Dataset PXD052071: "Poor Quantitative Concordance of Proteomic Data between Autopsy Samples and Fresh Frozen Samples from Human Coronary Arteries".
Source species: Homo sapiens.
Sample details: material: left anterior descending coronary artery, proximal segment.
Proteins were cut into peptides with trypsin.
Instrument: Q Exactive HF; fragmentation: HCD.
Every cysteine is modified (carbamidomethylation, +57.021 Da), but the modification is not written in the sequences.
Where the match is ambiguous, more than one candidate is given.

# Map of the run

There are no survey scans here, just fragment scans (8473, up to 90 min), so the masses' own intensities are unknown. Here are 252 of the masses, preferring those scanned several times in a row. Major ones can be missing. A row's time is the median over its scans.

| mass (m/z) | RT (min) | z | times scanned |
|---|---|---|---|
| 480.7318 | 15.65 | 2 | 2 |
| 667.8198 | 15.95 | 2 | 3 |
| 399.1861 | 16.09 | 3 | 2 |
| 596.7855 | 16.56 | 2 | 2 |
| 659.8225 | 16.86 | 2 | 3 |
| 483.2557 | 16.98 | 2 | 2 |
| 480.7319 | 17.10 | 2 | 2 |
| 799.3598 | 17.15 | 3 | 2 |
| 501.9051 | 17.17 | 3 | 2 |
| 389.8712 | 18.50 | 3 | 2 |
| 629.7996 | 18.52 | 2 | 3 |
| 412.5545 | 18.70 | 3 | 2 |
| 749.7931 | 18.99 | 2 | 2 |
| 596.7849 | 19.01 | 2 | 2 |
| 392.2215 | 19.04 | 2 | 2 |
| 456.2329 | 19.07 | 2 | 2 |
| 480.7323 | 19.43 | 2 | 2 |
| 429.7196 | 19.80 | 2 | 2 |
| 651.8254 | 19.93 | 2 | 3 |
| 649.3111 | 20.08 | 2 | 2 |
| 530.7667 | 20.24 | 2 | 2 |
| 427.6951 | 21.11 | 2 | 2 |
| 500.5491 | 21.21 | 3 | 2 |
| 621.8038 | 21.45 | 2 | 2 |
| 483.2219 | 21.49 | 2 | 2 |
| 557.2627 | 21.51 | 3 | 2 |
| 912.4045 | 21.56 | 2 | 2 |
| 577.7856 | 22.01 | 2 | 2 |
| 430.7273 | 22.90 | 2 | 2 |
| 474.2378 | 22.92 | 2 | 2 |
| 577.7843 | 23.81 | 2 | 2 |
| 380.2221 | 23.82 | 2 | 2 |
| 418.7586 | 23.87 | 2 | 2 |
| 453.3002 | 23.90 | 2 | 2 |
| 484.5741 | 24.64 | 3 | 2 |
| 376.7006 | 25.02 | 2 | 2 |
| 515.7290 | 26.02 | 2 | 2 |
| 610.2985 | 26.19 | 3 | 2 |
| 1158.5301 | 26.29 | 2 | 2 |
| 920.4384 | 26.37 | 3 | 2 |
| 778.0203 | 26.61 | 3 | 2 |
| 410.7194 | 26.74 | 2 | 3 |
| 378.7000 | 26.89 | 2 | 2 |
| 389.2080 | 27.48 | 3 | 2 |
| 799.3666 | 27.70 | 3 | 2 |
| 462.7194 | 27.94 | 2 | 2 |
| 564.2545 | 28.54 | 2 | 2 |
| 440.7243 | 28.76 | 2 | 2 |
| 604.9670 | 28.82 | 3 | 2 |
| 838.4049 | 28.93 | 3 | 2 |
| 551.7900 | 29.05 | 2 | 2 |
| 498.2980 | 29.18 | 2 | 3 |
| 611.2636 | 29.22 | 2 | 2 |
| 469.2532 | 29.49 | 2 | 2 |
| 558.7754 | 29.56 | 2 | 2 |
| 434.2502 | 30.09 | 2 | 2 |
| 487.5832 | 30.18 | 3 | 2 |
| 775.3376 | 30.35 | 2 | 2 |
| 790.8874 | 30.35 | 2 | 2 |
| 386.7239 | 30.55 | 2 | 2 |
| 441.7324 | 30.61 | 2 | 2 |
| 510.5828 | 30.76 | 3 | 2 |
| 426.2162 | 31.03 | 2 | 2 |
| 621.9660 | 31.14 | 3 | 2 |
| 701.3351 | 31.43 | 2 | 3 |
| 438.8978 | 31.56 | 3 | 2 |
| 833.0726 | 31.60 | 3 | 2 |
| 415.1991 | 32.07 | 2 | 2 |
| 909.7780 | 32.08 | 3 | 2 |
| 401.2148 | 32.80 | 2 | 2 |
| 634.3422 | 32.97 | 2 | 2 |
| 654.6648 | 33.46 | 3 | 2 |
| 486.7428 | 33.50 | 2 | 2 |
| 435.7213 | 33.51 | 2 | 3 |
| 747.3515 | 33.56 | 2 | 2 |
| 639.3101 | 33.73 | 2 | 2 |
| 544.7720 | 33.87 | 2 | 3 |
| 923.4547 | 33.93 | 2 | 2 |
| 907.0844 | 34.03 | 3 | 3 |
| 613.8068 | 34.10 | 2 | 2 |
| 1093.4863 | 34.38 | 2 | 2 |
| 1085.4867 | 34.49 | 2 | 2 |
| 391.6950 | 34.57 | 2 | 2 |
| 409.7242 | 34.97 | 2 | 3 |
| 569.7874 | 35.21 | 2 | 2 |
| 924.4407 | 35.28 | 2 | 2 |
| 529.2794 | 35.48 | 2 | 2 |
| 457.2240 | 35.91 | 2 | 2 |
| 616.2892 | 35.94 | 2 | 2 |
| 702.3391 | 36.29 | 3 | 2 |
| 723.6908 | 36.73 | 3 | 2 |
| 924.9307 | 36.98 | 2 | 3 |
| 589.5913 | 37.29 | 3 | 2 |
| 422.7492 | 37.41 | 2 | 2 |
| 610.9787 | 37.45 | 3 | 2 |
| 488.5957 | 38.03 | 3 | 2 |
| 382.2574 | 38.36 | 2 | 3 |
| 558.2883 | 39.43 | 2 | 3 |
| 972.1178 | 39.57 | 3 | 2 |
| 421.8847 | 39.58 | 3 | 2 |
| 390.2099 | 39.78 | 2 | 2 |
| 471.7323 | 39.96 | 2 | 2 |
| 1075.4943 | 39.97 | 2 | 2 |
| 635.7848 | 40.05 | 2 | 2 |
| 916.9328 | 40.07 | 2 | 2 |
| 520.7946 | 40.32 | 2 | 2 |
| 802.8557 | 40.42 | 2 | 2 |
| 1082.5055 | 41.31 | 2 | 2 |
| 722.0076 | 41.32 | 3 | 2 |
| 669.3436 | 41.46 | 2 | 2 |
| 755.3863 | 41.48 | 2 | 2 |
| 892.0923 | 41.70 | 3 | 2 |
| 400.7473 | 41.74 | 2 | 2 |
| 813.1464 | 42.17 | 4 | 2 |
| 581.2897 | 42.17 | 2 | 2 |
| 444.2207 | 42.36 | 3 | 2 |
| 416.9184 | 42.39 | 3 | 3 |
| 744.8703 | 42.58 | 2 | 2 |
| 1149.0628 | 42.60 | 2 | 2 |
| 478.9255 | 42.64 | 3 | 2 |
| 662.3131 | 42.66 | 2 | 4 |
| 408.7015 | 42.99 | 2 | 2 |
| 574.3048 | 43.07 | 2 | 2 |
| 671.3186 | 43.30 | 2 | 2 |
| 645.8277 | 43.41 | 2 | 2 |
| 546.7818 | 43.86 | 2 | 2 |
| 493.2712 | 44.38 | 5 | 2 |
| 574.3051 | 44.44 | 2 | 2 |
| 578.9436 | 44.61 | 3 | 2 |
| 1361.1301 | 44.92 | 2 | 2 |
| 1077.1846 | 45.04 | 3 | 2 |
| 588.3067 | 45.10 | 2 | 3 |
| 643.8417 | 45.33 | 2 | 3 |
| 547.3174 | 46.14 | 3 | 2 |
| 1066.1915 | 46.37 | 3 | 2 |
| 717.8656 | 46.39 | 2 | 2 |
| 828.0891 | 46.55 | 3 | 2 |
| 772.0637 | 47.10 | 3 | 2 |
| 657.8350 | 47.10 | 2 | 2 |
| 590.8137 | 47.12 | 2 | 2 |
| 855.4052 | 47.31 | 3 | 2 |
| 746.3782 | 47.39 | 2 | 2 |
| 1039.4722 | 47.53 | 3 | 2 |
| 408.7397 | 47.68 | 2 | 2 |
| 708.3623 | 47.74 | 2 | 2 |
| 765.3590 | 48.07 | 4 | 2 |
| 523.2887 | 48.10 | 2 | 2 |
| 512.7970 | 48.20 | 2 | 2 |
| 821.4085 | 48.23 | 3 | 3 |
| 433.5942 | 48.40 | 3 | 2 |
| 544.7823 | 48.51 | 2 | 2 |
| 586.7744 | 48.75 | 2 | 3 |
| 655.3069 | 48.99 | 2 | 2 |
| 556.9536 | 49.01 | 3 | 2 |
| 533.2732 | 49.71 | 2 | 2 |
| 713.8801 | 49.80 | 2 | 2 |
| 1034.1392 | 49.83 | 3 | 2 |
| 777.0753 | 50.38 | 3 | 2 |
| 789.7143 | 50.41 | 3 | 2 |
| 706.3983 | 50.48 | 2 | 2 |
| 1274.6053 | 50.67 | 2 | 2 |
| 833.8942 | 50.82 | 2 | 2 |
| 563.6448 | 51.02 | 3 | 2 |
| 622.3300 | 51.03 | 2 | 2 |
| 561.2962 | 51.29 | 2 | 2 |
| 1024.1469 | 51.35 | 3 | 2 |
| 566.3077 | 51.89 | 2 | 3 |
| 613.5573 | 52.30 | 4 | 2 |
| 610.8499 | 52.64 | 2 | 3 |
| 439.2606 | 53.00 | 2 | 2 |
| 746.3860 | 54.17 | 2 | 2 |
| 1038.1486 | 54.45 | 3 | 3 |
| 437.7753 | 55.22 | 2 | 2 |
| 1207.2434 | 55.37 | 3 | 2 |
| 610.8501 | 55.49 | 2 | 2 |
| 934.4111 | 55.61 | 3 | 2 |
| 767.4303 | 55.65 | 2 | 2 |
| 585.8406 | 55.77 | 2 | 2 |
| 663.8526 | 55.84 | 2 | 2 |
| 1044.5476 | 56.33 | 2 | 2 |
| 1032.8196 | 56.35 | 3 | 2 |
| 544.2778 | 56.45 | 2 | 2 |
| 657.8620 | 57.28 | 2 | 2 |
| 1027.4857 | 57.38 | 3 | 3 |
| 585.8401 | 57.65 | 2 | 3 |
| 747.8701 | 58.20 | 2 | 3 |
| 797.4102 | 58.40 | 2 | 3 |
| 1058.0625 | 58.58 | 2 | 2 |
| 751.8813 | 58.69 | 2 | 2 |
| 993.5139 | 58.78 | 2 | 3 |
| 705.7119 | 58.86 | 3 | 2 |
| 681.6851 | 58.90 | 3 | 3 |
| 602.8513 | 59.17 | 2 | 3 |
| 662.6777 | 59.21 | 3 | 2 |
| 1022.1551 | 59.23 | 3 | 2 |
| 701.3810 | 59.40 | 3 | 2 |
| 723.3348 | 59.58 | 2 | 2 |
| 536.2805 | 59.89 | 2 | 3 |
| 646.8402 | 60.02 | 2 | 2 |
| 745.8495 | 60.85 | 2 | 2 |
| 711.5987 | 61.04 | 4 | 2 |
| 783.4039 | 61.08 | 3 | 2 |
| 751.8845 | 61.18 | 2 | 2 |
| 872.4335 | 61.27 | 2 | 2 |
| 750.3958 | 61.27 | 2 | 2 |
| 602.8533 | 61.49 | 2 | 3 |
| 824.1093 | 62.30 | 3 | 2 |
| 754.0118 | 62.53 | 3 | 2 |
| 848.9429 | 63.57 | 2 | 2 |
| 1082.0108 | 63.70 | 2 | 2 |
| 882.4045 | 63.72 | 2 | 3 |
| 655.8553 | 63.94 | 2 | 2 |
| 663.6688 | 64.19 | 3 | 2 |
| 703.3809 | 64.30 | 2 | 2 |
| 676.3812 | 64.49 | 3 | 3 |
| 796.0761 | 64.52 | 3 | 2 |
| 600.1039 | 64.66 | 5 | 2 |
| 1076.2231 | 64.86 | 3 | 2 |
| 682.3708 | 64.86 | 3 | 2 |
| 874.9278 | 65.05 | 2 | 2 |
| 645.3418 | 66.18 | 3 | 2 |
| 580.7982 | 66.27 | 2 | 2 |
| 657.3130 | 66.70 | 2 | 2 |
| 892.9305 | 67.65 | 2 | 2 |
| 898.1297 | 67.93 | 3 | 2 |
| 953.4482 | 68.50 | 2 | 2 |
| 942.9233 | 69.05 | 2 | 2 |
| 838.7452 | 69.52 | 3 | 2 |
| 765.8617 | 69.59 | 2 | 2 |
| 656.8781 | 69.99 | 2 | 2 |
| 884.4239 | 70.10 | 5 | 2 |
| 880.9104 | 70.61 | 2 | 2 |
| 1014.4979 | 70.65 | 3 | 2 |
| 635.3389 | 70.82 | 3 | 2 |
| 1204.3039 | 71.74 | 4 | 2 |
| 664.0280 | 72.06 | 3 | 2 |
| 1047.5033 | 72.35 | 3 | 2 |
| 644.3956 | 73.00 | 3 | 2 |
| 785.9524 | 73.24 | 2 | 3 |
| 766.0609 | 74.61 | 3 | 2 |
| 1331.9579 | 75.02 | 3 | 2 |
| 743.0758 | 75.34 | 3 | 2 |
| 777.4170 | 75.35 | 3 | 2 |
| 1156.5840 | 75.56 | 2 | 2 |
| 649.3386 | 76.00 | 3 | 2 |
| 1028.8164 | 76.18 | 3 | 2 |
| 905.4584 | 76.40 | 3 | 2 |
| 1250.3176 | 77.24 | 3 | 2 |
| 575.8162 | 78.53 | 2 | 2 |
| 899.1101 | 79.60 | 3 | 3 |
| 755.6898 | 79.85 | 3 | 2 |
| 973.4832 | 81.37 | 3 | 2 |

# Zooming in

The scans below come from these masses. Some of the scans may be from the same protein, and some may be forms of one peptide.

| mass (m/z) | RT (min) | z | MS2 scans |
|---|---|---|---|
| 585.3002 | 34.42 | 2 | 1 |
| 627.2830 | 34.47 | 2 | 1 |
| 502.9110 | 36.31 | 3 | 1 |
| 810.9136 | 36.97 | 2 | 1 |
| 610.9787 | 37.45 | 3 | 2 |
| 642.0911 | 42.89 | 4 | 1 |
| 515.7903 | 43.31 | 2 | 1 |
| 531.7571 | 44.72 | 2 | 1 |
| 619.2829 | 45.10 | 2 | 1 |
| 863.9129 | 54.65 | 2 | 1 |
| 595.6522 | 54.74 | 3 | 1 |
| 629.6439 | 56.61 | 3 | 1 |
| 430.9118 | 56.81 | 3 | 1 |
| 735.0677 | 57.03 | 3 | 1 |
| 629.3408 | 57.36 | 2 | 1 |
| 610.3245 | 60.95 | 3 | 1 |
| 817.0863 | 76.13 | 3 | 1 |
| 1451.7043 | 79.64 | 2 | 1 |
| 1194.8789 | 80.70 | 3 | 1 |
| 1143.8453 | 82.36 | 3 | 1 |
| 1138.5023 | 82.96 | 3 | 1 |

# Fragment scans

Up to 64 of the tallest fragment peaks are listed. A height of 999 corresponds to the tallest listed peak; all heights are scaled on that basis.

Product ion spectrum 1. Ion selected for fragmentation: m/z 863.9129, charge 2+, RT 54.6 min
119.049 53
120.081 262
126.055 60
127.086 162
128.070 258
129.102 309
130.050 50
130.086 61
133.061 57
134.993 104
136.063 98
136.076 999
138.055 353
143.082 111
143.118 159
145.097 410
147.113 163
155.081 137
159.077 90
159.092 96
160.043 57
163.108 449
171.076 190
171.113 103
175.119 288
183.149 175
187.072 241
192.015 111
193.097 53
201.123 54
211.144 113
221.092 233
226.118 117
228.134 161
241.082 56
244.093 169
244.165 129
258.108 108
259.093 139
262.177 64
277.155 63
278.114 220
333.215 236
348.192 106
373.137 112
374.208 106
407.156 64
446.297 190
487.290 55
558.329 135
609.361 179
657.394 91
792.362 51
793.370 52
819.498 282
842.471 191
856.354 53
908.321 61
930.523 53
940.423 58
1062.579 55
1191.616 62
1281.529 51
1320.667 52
Ion assignments: nothing assigned
Best candidate: not identified

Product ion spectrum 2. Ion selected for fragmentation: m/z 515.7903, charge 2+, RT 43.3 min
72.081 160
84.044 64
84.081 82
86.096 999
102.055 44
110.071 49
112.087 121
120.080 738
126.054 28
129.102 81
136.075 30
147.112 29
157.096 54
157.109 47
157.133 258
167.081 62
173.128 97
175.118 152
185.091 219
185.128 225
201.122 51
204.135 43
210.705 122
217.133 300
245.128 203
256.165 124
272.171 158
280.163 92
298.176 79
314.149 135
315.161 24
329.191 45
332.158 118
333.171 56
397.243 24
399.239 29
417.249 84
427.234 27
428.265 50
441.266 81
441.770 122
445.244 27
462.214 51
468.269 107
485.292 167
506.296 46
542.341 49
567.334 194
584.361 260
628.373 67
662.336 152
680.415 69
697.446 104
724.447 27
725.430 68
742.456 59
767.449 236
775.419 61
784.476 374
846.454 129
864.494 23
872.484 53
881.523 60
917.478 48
Ion assignments:
- imm. L/I, 86.096
- a2, 157.133
- b2, 185.128
- y6, 662.336
- y8, 846.454
- b3, 256.165
- imm. K-17, 84.081
- y1-18, 129.102
- imm. E-18, 84.044
- y7, 775.419
- y3, 333.171
- y4, 462.214
- y9, 917.478
- imm. E, 102.055
- y2, 204.135
- y1, 147.112
- y3-18, 315.161
Best candidate: LAALSIEEGK, 99%

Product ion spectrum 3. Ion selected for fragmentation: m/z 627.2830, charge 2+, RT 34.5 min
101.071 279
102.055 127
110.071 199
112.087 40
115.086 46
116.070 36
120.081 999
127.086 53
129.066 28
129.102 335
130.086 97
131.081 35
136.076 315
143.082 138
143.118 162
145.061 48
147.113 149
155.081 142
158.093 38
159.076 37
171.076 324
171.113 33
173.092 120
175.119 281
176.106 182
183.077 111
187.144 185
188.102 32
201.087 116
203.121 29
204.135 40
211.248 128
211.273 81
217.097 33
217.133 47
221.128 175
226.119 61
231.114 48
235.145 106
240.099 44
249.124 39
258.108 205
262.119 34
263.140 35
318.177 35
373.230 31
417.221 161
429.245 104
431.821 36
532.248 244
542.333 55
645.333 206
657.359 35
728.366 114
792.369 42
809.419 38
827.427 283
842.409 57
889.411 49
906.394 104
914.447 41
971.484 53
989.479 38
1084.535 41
Ion assignments:
- imm. F, 120.081
- y1, 175.119
- imm. Q, 101.071
- y4, 532.248
- y5, 645.333
- y3, 417.221
- a1, 102.055
- a2, 173.092
- b2, 201.087
- y6-64, 728.366
- b2-18, 183.077
- y7-64, 842.409
- y6, 792.369
- imm. R-17, 112.087
- y1-17, 158.093
- y8-64, 989.479
Best candidate: EAFNM(ox)IDQNR, 99%

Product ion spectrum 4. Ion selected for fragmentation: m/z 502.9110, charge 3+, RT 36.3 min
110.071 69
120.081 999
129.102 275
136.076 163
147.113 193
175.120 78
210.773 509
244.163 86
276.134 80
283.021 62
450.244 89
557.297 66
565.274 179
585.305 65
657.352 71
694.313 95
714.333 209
Ion assignments:
- imm. F, 120.081
- b6, 714.333
- y4, 565.274
- y5, 694.313
- y3, 450.244
- internal FQ, 276.134
- y1, 175.120
- b5, 585.305
Best candidate: VDRDVEVEDFQR, 99%

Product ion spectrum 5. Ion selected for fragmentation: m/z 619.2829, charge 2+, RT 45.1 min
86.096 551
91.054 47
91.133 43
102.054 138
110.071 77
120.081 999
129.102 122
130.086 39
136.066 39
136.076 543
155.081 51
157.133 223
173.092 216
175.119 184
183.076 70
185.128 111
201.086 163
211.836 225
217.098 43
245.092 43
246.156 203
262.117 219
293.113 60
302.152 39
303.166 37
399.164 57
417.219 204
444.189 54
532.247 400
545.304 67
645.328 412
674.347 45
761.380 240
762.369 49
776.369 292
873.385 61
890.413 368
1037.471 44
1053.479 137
Against scan 3, this peptide measures about 16.00 Da lighter. Shared peaks include scan 3's b2, y1, y3, y4 and y5. Shifted by that mass: that scan's y6 to 776.369.
Ion assignments:
- imm. F, 120.081
- imm. L/I, 86.096
- y5, 645.328
- y4, 532.247
- y7, 890.413
- y6, 776.369
- internal FN, 262.117
- a2, 173.092
- y3, 417.219
- y1, 175.119
- b2, 201.086
- a1, 102.054
- b2-18, 183.076
- y7-17, 873.385
- b4-18, 444.189
- y8, 1037.471
Best candidate: EAFNMIDQNR, 99%
Probable second peptide in the scan: ALYESELADAR [z=2] - b2 185.128, y2 246.156, y5 545.304, y6 674.347, y7 761.380, y9 1053.479

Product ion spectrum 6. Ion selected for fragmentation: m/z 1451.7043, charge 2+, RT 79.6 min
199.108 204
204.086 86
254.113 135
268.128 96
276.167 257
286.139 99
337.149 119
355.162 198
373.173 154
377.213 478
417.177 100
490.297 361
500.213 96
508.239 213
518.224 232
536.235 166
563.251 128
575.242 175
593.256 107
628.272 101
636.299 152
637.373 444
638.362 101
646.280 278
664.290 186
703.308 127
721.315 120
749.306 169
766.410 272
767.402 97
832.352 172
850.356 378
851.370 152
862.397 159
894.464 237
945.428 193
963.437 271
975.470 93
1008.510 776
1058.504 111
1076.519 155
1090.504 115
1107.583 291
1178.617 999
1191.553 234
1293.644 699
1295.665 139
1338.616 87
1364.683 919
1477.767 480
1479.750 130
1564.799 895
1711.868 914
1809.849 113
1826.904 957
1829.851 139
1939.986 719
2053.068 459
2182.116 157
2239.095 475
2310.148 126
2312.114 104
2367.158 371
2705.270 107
Ion assignments:
- y10, 1178.617
- y16, 1826.904
- y12, 1364.683
- y15, 1711.868
- y14, 1564.799
- y8, 1008.510
- y17, 1939.986
- y11, 1293.644
- y13, 1477.767
- y3, 377.213
- y20, 2239.095
- y18, 2053.068
- y5, 637.373
- b9, 850.356
- y22, 2367.158
- y4, 490.297
- y9, 1107.583
- b7-18, 646.280
- y6, 766.410
- b10, 963.437
- y2, 276.167
- y7, 894.464
- b12, 1191.553
- b5-18, 518.224
- a5, 508.239
- b2, 199.108
- b4-18, 355.162
- b10-18, 945.428
- b7, 664.290
- b6-18, 575.242
- b9-18, 832.352
- b5, 536.235
- y19, 2182.116
- b11, 1076.519
- b4, 373.173
- a7, 636.299
- b8-18, 703.308
- y21, 2310.148
- b8, 721.315
- y16-17, 1809.849
- b11-18, 1058.504
- b6, 593.256
- b3, 286.139
- b3-18, 268.128
- b13, 1338.616
Best candidate: TPSSYGAGELLDFSLADAVNQEFLTTR, 99%

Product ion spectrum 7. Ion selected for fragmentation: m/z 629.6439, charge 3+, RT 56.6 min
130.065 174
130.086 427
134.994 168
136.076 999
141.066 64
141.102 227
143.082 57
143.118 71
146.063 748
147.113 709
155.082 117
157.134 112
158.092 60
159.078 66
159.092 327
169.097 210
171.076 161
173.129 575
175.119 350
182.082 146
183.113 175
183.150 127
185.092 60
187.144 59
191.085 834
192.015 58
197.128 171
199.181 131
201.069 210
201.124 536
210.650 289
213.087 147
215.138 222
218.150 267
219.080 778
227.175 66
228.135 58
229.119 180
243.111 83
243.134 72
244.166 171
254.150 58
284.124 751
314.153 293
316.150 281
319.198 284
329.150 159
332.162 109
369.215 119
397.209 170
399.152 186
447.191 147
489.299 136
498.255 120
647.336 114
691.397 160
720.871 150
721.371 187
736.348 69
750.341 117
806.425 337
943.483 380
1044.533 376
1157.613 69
Ion assignments:
- a2, 191.085
- b2, 219.080
- internal DPA, 284.124
- y1, 147.113
- y2-17, 201.124
- y1-17, 130.086
- y9, 943.483
- y10, 1044.533
- y8, 806.425
- b3-18, 314.153
- y3, 319.198
- internal SLD, 316.150
- y2, 218.150
- internal PA-28, 141.102
- internal LT, 215.138
- b2-18, 201.069
- internal PA, 169.097
- y14^2 isotope, 721.371
- internal DPAD, 399.152
- internal LD, 229.119
- internal LT-18, 197.128
- internal LDPA, 397.209
- y7, 691.397
- y14^2, 720.871
- internal DP, 213.087
- b4, 447.191
- y5, 489.299
- internal PADLT, 498.255
- b3, 332.162
- y11, 1157.613
- internal TG, 159.078
- internal TG-18, 141.066
- internal DP-28, 185.092
- internal LT-28, 187.144
Best candidate: MSLDPADLTHDTTGLTAK, 99%

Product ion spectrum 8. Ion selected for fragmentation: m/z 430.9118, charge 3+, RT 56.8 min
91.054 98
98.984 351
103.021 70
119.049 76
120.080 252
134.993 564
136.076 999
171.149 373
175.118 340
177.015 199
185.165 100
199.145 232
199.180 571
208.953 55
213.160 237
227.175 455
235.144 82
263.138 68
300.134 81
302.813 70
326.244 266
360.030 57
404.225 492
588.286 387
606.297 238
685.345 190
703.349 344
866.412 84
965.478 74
Ion assignments:
- a2, 199.180
- b2, 227.175
- y1, 175.118
- b3, 326.244
- y7, 965.478
Best candidate: LLVHQRMHTR, 90%

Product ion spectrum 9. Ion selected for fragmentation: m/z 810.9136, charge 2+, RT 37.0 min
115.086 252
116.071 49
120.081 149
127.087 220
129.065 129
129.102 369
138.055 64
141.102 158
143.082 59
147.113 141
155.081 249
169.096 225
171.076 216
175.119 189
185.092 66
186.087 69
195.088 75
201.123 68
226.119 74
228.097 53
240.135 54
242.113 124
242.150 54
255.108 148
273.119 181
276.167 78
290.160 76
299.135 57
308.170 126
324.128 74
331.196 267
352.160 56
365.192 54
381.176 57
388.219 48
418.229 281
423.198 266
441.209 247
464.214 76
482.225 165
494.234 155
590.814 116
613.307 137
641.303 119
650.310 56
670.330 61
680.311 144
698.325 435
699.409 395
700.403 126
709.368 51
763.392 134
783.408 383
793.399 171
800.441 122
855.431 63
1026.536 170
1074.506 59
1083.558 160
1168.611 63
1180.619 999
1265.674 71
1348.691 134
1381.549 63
Ion assignments:
- y12, 1180.619
- y7, 699.409
- y1-18, 129.102
- y4, 418.229
- y3, 331.196
- b6-18, 423.198
- internal PG, 155.081
- b6, 441.209
- internal PA, 169.096
- internal PG-28, 127.087
- b4, 273.119
- y10, 1026.536
- internal PGPET, 482.225
- y11, 1083.558
- internal PA-28, 141.102
- b4-18, 255.108
- y1, 147.113
- y14, 1348.691
- b2, 129.065
- internal GSP, 242.113
- y8, 800.441
- y12^2, 590.814
- internal APG, 226.119
- b3, 186.087
- internal IS, 201.123
- internal SP, 185.092
- internal GGSP, 299.135
- internal PGPE, 381.176
- b5-18, 352.160
- y15-18^2, 709.368
Best candidate: AGGSPAPGPETPAISPSK, 99%

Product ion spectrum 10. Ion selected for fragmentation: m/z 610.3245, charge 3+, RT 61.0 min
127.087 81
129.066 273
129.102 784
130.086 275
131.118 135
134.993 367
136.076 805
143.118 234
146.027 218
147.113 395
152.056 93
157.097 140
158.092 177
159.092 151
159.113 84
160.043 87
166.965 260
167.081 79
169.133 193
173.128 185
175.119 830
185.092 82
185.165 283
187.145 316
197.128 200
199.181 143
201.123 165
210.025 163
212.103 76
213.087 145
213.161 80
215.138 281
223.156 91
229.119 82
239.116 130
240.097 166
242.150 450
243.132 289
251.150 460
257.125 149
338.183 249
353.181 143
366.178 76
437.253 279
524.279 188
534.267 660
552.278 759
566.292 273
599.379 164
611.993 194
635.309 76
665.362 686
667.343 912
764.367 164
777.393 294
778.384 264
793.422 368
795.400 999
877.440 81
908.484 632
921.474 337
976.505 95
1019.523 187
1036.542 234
Ion assignments:
- y6, 795.400
- y5, 667.343
- y1, 175.119
- imm. Y, 136.076
- b5, 552.278
- b6, 665.362
- b5-18, 534.267
- y7, 908.484
- b2, 251.150
- internal LQ, 242.150
- b7, 793.422
- b8, 921.474
- y6-18, 777.393
- internal VL-28, 185.165
- y3, 437.253
- y4, 566.292
- y2, 338.183
- y8, 1036.542
- y8-17, 1019.523
- y1-17, 158.092
- internal LD-28, 201.123
- internal QQ, 257.125
- a2, 223.156
- internal LD, 229.119
- internal VL, 213.161
- b3, 366.178
Best candidate: HLDSVLQQLQTEVYR, 99%

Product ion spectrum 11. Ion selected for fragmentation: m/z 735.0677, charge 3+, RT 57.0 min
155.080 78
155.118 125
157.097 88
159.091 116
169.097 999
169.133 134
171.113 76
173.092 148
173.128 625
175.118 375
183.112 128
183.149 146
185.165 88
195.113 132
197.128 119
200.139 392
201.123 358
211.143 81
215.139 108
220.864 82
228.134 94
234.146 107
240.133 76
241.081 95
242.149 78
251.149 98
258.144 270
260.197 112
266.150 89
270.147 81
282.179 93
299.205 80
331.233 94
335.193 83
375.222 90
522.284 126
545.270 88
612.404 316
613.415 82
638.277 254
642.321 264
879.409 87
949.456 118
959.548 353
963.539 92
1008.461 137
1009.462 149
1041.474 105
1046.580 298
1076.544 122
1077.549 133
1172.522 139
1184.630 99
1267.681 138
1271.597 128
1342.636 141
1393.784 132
Ion assignments:
- b2, 169.097
- y9, 959.548
- y6, 612.404
- y10, 1046.580
- internal PPVAYN, 642.321
- y13, 1393.784
- y2, 260.197
- y3, 331.233
- internal PLA, 282.179
- b3, 266.150
- internal PVAYN, 545.270
Best candidate: APPPVAYNPIHSPSYPLAALK, 90%

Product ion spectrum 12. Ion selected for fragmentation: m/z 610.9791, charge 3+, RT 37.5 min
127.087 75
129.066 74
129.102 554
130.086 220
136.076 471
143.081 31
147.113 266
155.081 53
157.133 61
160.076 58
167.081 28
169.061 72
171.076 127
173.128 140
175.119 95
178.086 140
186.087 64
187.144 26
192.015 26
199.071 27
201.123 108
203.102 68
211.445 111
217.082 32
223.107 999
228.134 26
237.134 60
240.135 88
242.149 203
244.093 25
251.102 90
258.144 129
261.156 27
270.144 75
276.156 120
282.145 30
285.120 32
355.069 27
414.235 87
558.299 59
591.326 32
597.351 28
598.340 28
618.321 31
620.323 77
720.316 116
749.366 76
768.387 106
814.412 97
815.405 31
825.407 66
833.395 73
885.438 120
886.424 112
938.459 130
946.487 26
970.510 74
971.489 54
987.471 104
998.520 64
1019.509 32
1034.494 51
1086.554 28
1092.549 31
Ion assignments:
- y1-18, 129.102
- y1, 147.113
- y1-17, 130.086
- b9, 885.438
- y6, 720.316
- b8, 814.412
- y7, 833.395
- b10, 998.520
- b2-17, 237.134
- y7-18, 815.405
- b6, 598.340
- y2, 261.156
- y8, 946.487
Best candidate: RPSSGISEALISENENK, 90%

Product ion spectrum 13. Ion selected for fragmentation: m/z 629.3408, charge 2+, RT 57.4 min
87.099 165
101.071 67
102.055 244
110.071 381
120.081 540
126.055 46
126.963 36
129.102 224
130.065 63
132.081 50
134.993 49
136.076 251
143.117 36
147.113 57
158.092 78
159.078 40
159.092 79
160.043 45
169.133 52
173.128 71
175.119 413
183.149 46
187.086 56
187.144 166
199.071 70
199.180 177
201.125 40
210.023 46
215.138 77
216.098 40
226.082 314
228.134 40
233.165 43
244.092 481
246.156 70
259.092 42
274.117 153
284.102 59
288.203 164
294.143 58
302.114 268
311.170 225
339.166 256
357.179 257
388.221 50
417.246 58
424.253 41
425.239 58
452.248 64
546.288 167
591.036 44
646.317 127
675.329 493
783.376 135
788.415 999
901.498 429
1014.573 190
Ion assignments:
- y6, 788.415
- y5, 675.329
- b2, 244.092
- y7, 901.498
- y1, 175.119
- b2-18, 226.082
- b3, 357.179
- b3-18, 339.166
- a1, 102.055
- y4, 546.288
- y2, 288.203
- y1-17, 158.092
- b4-18, 452.248
- y3, 417.246
- internal EE, 259.092
- internal NL, 228.134
- a2, 216.098
Best candidate: ENLLLEEELR, 99%

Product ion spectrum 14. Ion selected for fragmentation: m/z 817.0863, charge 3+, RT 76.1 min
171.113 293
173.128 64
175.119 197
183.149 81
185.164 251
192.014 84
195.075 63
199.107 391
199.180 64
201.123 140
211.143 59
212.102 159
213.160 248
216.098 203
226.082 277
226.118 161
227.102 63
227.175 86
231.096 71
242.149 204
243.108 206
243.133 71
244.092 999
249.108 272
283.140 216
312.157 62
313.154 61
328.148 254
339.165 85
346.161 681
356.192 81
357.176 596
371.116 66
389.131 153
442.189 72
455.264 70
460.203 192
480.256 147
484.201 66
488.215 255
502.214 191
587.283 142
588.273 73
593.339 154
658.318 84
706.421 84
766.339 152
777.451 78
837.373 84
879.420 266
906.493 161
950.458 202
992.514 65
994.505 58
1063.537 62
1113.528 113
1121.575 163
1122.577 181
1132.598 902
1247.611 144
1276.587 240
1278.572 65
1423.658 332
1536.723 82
Ion assignments:
- b2, 244.092
- y3, 346.161
- b3, 357.176
- internal PT, 199.107
- b12, 1423.658
- internal VA, 171.113
- b2-18, 226.082
- y2, 249.108
- b4, 488.215
- y3-18, 328.148
- internal IV-28, 185.164
- internal IV, 213.160
- b11, 1276.587
- internal QN, 243.108
- internal IQ, 242.149
- a2, 216.098
- y4, 460.203
- internal NP, 212.102
- internal PDKDYF, 766.339
- b5, 587.283
- b10, 1113.528
- internal LI, 227.175
- b3-18, 339.165
- b6, 658.318
- b13, 1536.723
- internal IQN, 356.192
- y4-18, 442.189
- internal EI, 243.133
- y2-18, 231.096
- internal VIQN, 455.264
- internal LI-28, 199.180
Best candidate: NEIMVAPDKDYFLIVIQNPTE, 99%

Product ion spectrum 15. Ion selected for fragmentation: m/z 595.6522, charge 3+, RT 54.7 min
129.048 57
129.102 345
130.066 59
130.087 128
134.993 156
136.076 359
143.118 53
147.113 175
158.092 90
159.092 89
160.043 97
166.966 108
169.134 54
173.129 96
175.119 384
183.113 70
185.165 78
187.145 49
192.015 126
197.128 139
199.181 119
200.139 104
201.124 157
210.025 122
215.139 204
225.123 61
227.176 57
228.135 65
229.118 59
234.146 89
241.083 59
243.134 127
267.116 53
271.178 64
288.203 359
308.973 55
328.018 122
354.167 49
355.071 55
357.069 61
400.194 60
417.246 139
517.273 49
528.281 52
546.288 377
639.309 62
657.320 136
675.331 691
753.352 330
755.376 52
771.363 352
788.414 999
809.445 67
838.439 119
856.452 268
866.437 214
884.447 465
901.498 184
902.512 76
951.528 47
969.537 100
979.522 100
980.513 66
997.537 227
Compared with scan 13, the neutral mass is about 527.27 Da heavier. Recurring here: that scan's y1, y2, y3, y4, y5, y6 and y7. Moved by the same mass: scan 13's b2 to 771.363 (b6 here), b3 to 884.447 (b7 here).
Ion assignments:
- y6, 788.414
- y5, 675.331
- b7, 884.447
- y1, 175.119
- y4, 546.288
- y2, 288.203
- b6, 771.363
- b6-18, 753.352
- a7, 856.452
- b8, 997.537
- b7-18, 866.437
- a2, 215.139
- y7, 901.498
- y3, 417.246
- b5, 657.320
- b2, 243.134
- internal LL-28, 199.181
- internal NL-28, 200.139
- a8, 969.537
- b8-18, 979.522
- y1-17, 158.092
- b8-17, 980.513
- internal NL, 228.135
- y2-17, 271.178
- b5-18, 639.309
- b2-18, 225.123
- internal REN, 400.194
- internal LL, 227.176
- b4, 528.281
- b3-18, 354.167
Best candidate: ELERENLLLEEELR, 99%

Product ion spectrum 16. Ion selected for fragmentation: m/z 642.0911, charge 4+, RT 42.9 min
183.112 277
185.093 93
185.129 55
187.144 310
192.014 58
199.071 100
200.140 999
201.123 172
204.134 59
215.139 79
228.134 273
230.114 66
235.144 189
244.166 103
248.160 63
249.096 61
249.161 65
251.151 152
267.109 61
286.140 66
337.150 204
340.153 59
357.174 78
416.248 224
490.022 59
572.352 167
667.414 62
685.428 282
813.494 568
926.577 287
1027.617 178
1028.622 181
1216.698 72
Ion assignments:
- a2, 200.140
- y7, 813.494
- internal LT-28, 187.144
- y8, 926.577
- y6, 685.428
- b2, 228.134
- y4, 416.248
- y9 isotope, 1028.622
- y9, 1027.617
- y5, 572.352
- internal HL, 251.151
- internal LT, 215.139
- b3, 357.174
- y2, 248.160
- y6-18, 667.414
- internal EH, 267.109
- internal EH-18, 249.096
- b3-17, 340.153
Best candidate: NLEHLTHGGYVESTTLQIRPATK, 90%

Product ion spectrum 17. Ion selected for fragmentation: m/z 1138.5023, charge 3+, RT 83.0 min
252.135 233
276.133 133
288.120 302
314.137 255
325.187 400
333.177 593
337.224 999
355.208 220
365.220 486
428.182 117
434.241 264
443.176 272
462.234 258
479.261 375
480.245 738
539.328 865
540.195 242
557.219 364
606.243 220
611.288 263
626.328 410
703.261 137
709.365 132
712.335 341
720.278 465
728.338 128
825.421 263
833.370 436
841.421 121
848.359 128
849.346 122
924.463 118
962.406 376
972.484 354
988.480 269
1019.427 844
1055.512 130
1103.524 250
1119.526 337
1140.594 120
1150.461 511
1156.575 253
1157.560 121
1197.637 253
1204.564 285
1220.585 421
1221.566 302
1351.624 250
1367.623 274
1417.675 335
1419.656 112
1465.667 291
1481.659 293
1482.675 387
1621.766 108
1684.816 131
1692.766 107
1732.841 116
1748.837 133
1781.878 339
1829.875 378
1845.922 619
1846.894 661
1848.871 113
Ion assignments:
- b9, 1019.427
- y4, 480.245
- y3, 333.177
- b10, 1150.461
- internal PGPI, 365.220
- b6, 720.278
- b7, 833.370
- internal PGPINF, 626.328
- internal PIN, 325.187
- y16, 1829.875
- b8, 962.406
- internal PGPIN, 479.261
- b5, 557.219
- y8, 972.484
- y6, 712.335
- internal SEA, 288.120
- y12, 1465.667
- y10, 1204.564
- internal PTDE, 443.176
- y5, 611.288
- y7, 825.421
- y4-18, 462.234
- y9, 1103.524
- y11, 1351.624
- b5-17, 540.195
- internal PGP, 252.135
- internal PTDEY, 606.243
- b6-17, 703.261
- b4, 428.182
- y15, 1732.841
Best candidate: NPTDEYLEGMM(ox)SEAPGPINFTMFLTMFGEK, 65%; NPTDEYLEGMMSEAPGPINFTM(ox)FLTMFGEK, 20%; NPTDEYLEGM(ox)MSEAPGPINFTMFLTMFGEK, 10%
The doubt is over which residue is modified.

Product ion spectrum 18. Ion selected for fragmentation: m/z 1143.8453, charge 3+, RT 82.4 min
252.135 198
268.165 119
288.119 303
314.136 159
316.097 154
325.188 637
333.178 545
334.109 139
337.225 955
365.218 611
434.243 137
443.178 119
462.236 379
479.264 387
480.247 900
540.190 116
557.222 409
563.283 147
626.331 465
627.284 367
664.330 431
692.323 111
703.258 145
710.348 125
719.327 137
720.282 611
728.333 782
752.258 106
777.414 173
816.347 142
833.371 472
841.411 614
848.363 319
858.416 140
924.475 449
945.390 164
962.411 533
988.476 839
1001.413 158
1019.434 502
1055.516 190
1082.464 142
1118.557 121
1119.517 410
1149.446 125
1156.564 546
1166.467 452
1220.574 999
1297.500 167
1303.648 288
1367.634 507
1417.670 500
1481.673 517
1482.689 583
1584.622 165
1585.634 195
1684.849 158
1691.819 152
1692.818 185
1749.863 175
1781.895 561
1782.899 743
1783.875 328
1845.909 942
Ion assignments:
- y10, 1220.574
- y16, 1845.909
- y4, 480.247
- y8, 988.476
- y6, 728.333
- y16-64 isotope, 1782.899
- internal PIN, 325.188
- y7, 841.411
- internal PGPI, 365.218
- b6, 720.282
- y16-64, 1781.895
- y3, 333.178
- b8, 962.411
- y12, 1481.673
- y11, 1367.634
- b9, 1019.434
- b7, 833.371
- internal PGPINF, 626.331
- b10, 1166.467
- y6-64, 664.330
- y9, 1119.517
- b5, 557.222
- internal PGPIN, 479.264
- y4-18, 462.236
- y5, 627.284
- internal SEA, 288.119
- y11-64, 1303.648
- internal PGP, 252.135
- b14 isotope, 1585.634
- y14 isotope, 1692.818
- y7-64, 777.414
- b11, 1297.500
- b14, 1584.622
- b8-17, 945.390
- internal PTD, 314.136
- y15-64, 1684.849
- b9-18, 1001.413
- internal EGM(ox)-18, 316.097
- y14, 1691.819
- y5-64, 563.283
- b6-17, 703.258
- b7-17, 816.347
- internal EGM(ox), 334.109
- internal PTDEYL, 719.327
- b10-17, 1149.446
- internal PTDE, 443.178
- internal GPI, 268.165
- b5-17, 540.190
Best candidate: NPTDEYLEGM(ox)MSEAPGPINFTMFLTM(ox)FGEK, 85%; NPTDEYLEGMM(ox)SEAPGPINFTMFLTM(ox)FGEK, 5%
The doubt is over which residue is modified.

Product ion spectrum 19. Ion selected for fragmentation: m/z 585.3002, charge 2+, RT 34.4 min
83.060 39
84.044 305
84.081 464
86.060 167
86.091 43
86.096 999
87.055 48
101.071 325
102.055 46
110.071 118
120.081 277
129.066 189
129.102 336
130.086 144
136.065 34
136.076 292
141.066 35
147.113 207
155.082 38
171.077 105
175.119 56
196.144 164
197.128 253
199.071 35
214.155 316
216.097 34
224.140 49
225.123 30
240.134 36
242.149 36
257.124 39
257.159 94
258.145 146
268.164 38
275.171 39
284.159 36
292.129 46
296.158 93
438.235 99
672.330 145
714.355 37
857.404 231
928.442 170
Ion assignments:
- imm. L/I, 86.096
- imm. K-17, 84.081
- y1-18, 129.102
- a1, 101.071
- a2, 214.155
- imm. Q-17, 84.044
- imm. Y, 136.076
- imm. F, 120.081
- y7, 857.404
- y1, 147.113
- internal AG, 129.066
- y8, 928.442
- y2-17, 258.145
- y5, 672.330
- y1-17, 130.086
- y3, 438.235
- y2-18, 257.159
- b3-17, 296.158
- b2-18, 224.140
- internal YQ, 292.129
- internal AGQ, 257.124
- y2, 275.171
- b7-18, 714.355
- b2, 242.149
- internal QS, 216.097
- b2-17, 225.123
Best candidate: QLAGQSFYQK, 99%

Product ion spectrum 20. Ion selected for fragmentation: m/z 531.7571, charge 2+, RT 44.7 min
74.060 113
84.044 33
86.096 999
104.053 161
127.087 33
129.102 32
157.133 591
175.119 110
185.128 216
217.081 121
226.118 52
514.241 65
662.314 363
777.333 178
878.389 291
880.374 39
Ion assignments:
- imm. L/I, 86.096
- a2, 157.133
- y5, 662.314
- y7, 878.389
- b2, 185.128
- y6, 777.333
- imm. M, 104.053
- internal TD, 217.081
- imm. T, 74.060
- y1, 175.119
- b5-18, 514.241
- internal PQ, 226.118
- imm. Q-17, 84.044
Best candidate: ALTDMPQMR, 99%

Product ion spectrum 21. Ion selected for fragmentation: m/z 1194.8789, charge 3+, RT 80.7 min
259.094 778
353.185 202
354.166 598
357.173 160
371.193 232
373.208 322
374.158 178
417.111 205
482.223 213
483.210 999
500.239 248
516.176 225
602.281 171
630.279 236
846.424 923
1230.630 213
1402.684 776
Ion assignments:
- b4-17, 483.210
- y7, 846.424
- y12, 1402.684
- b3-17, 354.166
- b4, 500.239
- b5-17, 630.279
- b3, 371.193
- b4-18, 482.223
- y10, 1230.630
- b3-18, 353.185
- internal LEN, 357.173
Best candidate: QLEEFLNQSSPFYFWM(ox)N(deam)GDRIDSLLENDR isolated at M+2, 55%

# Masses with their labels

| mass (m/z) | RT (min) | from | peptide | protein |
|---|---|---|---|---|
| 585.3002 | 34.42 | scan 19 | QLAGQSFYQK | FBLIM1 |
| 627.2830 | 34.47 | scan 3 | EAFNM(ox)IDQNR | MYL9 (or a close relative) |
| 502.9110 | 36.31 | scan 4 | VDRDVEVEDFQR | LAMA4 |
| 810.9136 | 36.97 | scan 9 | AGGSPAPGPETPAISPSK | DUT |
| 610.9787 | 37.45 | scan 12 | RPSSGISEALISENENK | SYNPO2 |
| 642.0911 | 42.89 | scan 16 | NLEHLTHGGYVESTTLQIRPATK | SYNPO2 |
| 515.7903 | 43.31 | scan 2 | LAALSIEEGK | LAMA4 |
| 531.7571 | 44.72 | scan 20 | ALTDMPQMR | FGA |
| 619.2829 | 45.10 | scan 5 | EAFNMIDQNR | MYL9 (or a close relative) |
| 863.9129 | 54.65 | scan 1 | not assigned | - |
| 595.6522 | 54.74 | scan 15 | ELERENLLLEEELR | SYNM |
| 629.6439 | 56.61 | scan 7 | MSLDPADLTHDTTGLTAK | NENF |
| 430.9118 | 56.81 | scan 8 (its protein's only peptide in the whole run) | LLVHQRMHTR | ZNF268 (rests on one peptide) |
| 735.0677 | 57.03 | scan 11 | APPPVAYNPIHSPSYPLAALK | SYNPO2 |
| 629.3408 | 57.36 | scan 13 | ENLLLEEELR | SYNM |
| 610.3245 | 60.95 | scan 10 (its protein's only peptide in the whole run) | HLDSVLQQLQTEVYR | IGFBP6 (rests on one peptide) |
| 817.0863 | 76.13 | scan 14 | NEIMVAPDKDYFLIVIQNPTE | DYNLRB1 |
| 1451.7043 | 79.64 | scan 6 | TPSSYGAGELLDFSLADAVNQEFLTTR | DES |
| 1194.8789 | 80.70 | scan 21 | QLEEFLNQSSPFYFWM(ox)N(deam)GDRIDSLLENDR isolated at M+2 (uncertain) | CLU, if the peptide is right |
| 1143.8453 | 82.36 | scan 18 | NPTDEYLEGM(ox)MSEAPGPINFTMFLTM(ox)FGEK (site uncertain) | MYL9 |
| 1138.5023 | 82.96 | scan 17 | NPTDEYLEGMM(ox)SEAPGPINFTMFLTMFGEK (site uncertain) | MYL9 |

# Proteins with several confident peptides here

- Scans 2 and 4: 2 peptides of Laminin subunit alpha-4 (LAMA4, Q16363). These scans cover residues 286-295 and 1379-1390 of its 1823 residues.
- Scans 3, 5, 17 and 18: 2 peptides of Myosin regulatory light polypeptide 9 (MYL9, P24844). These scans cover residues 36-45 and 64-93 of its 172 residues. 1 of the peptides could also come from a close relative.
- Scans 11, 12 and 16: 3 peptides of Synaptopodin-2 (SYNPO2, Q9UMS6). These scans cover residues 86-125 and 919-939 of its 1093 residues.
- Scans 13 and 15: 2 peptides of Synemin (SYNM, O15061). These scans cover residues 31-44 of its 1565 residues.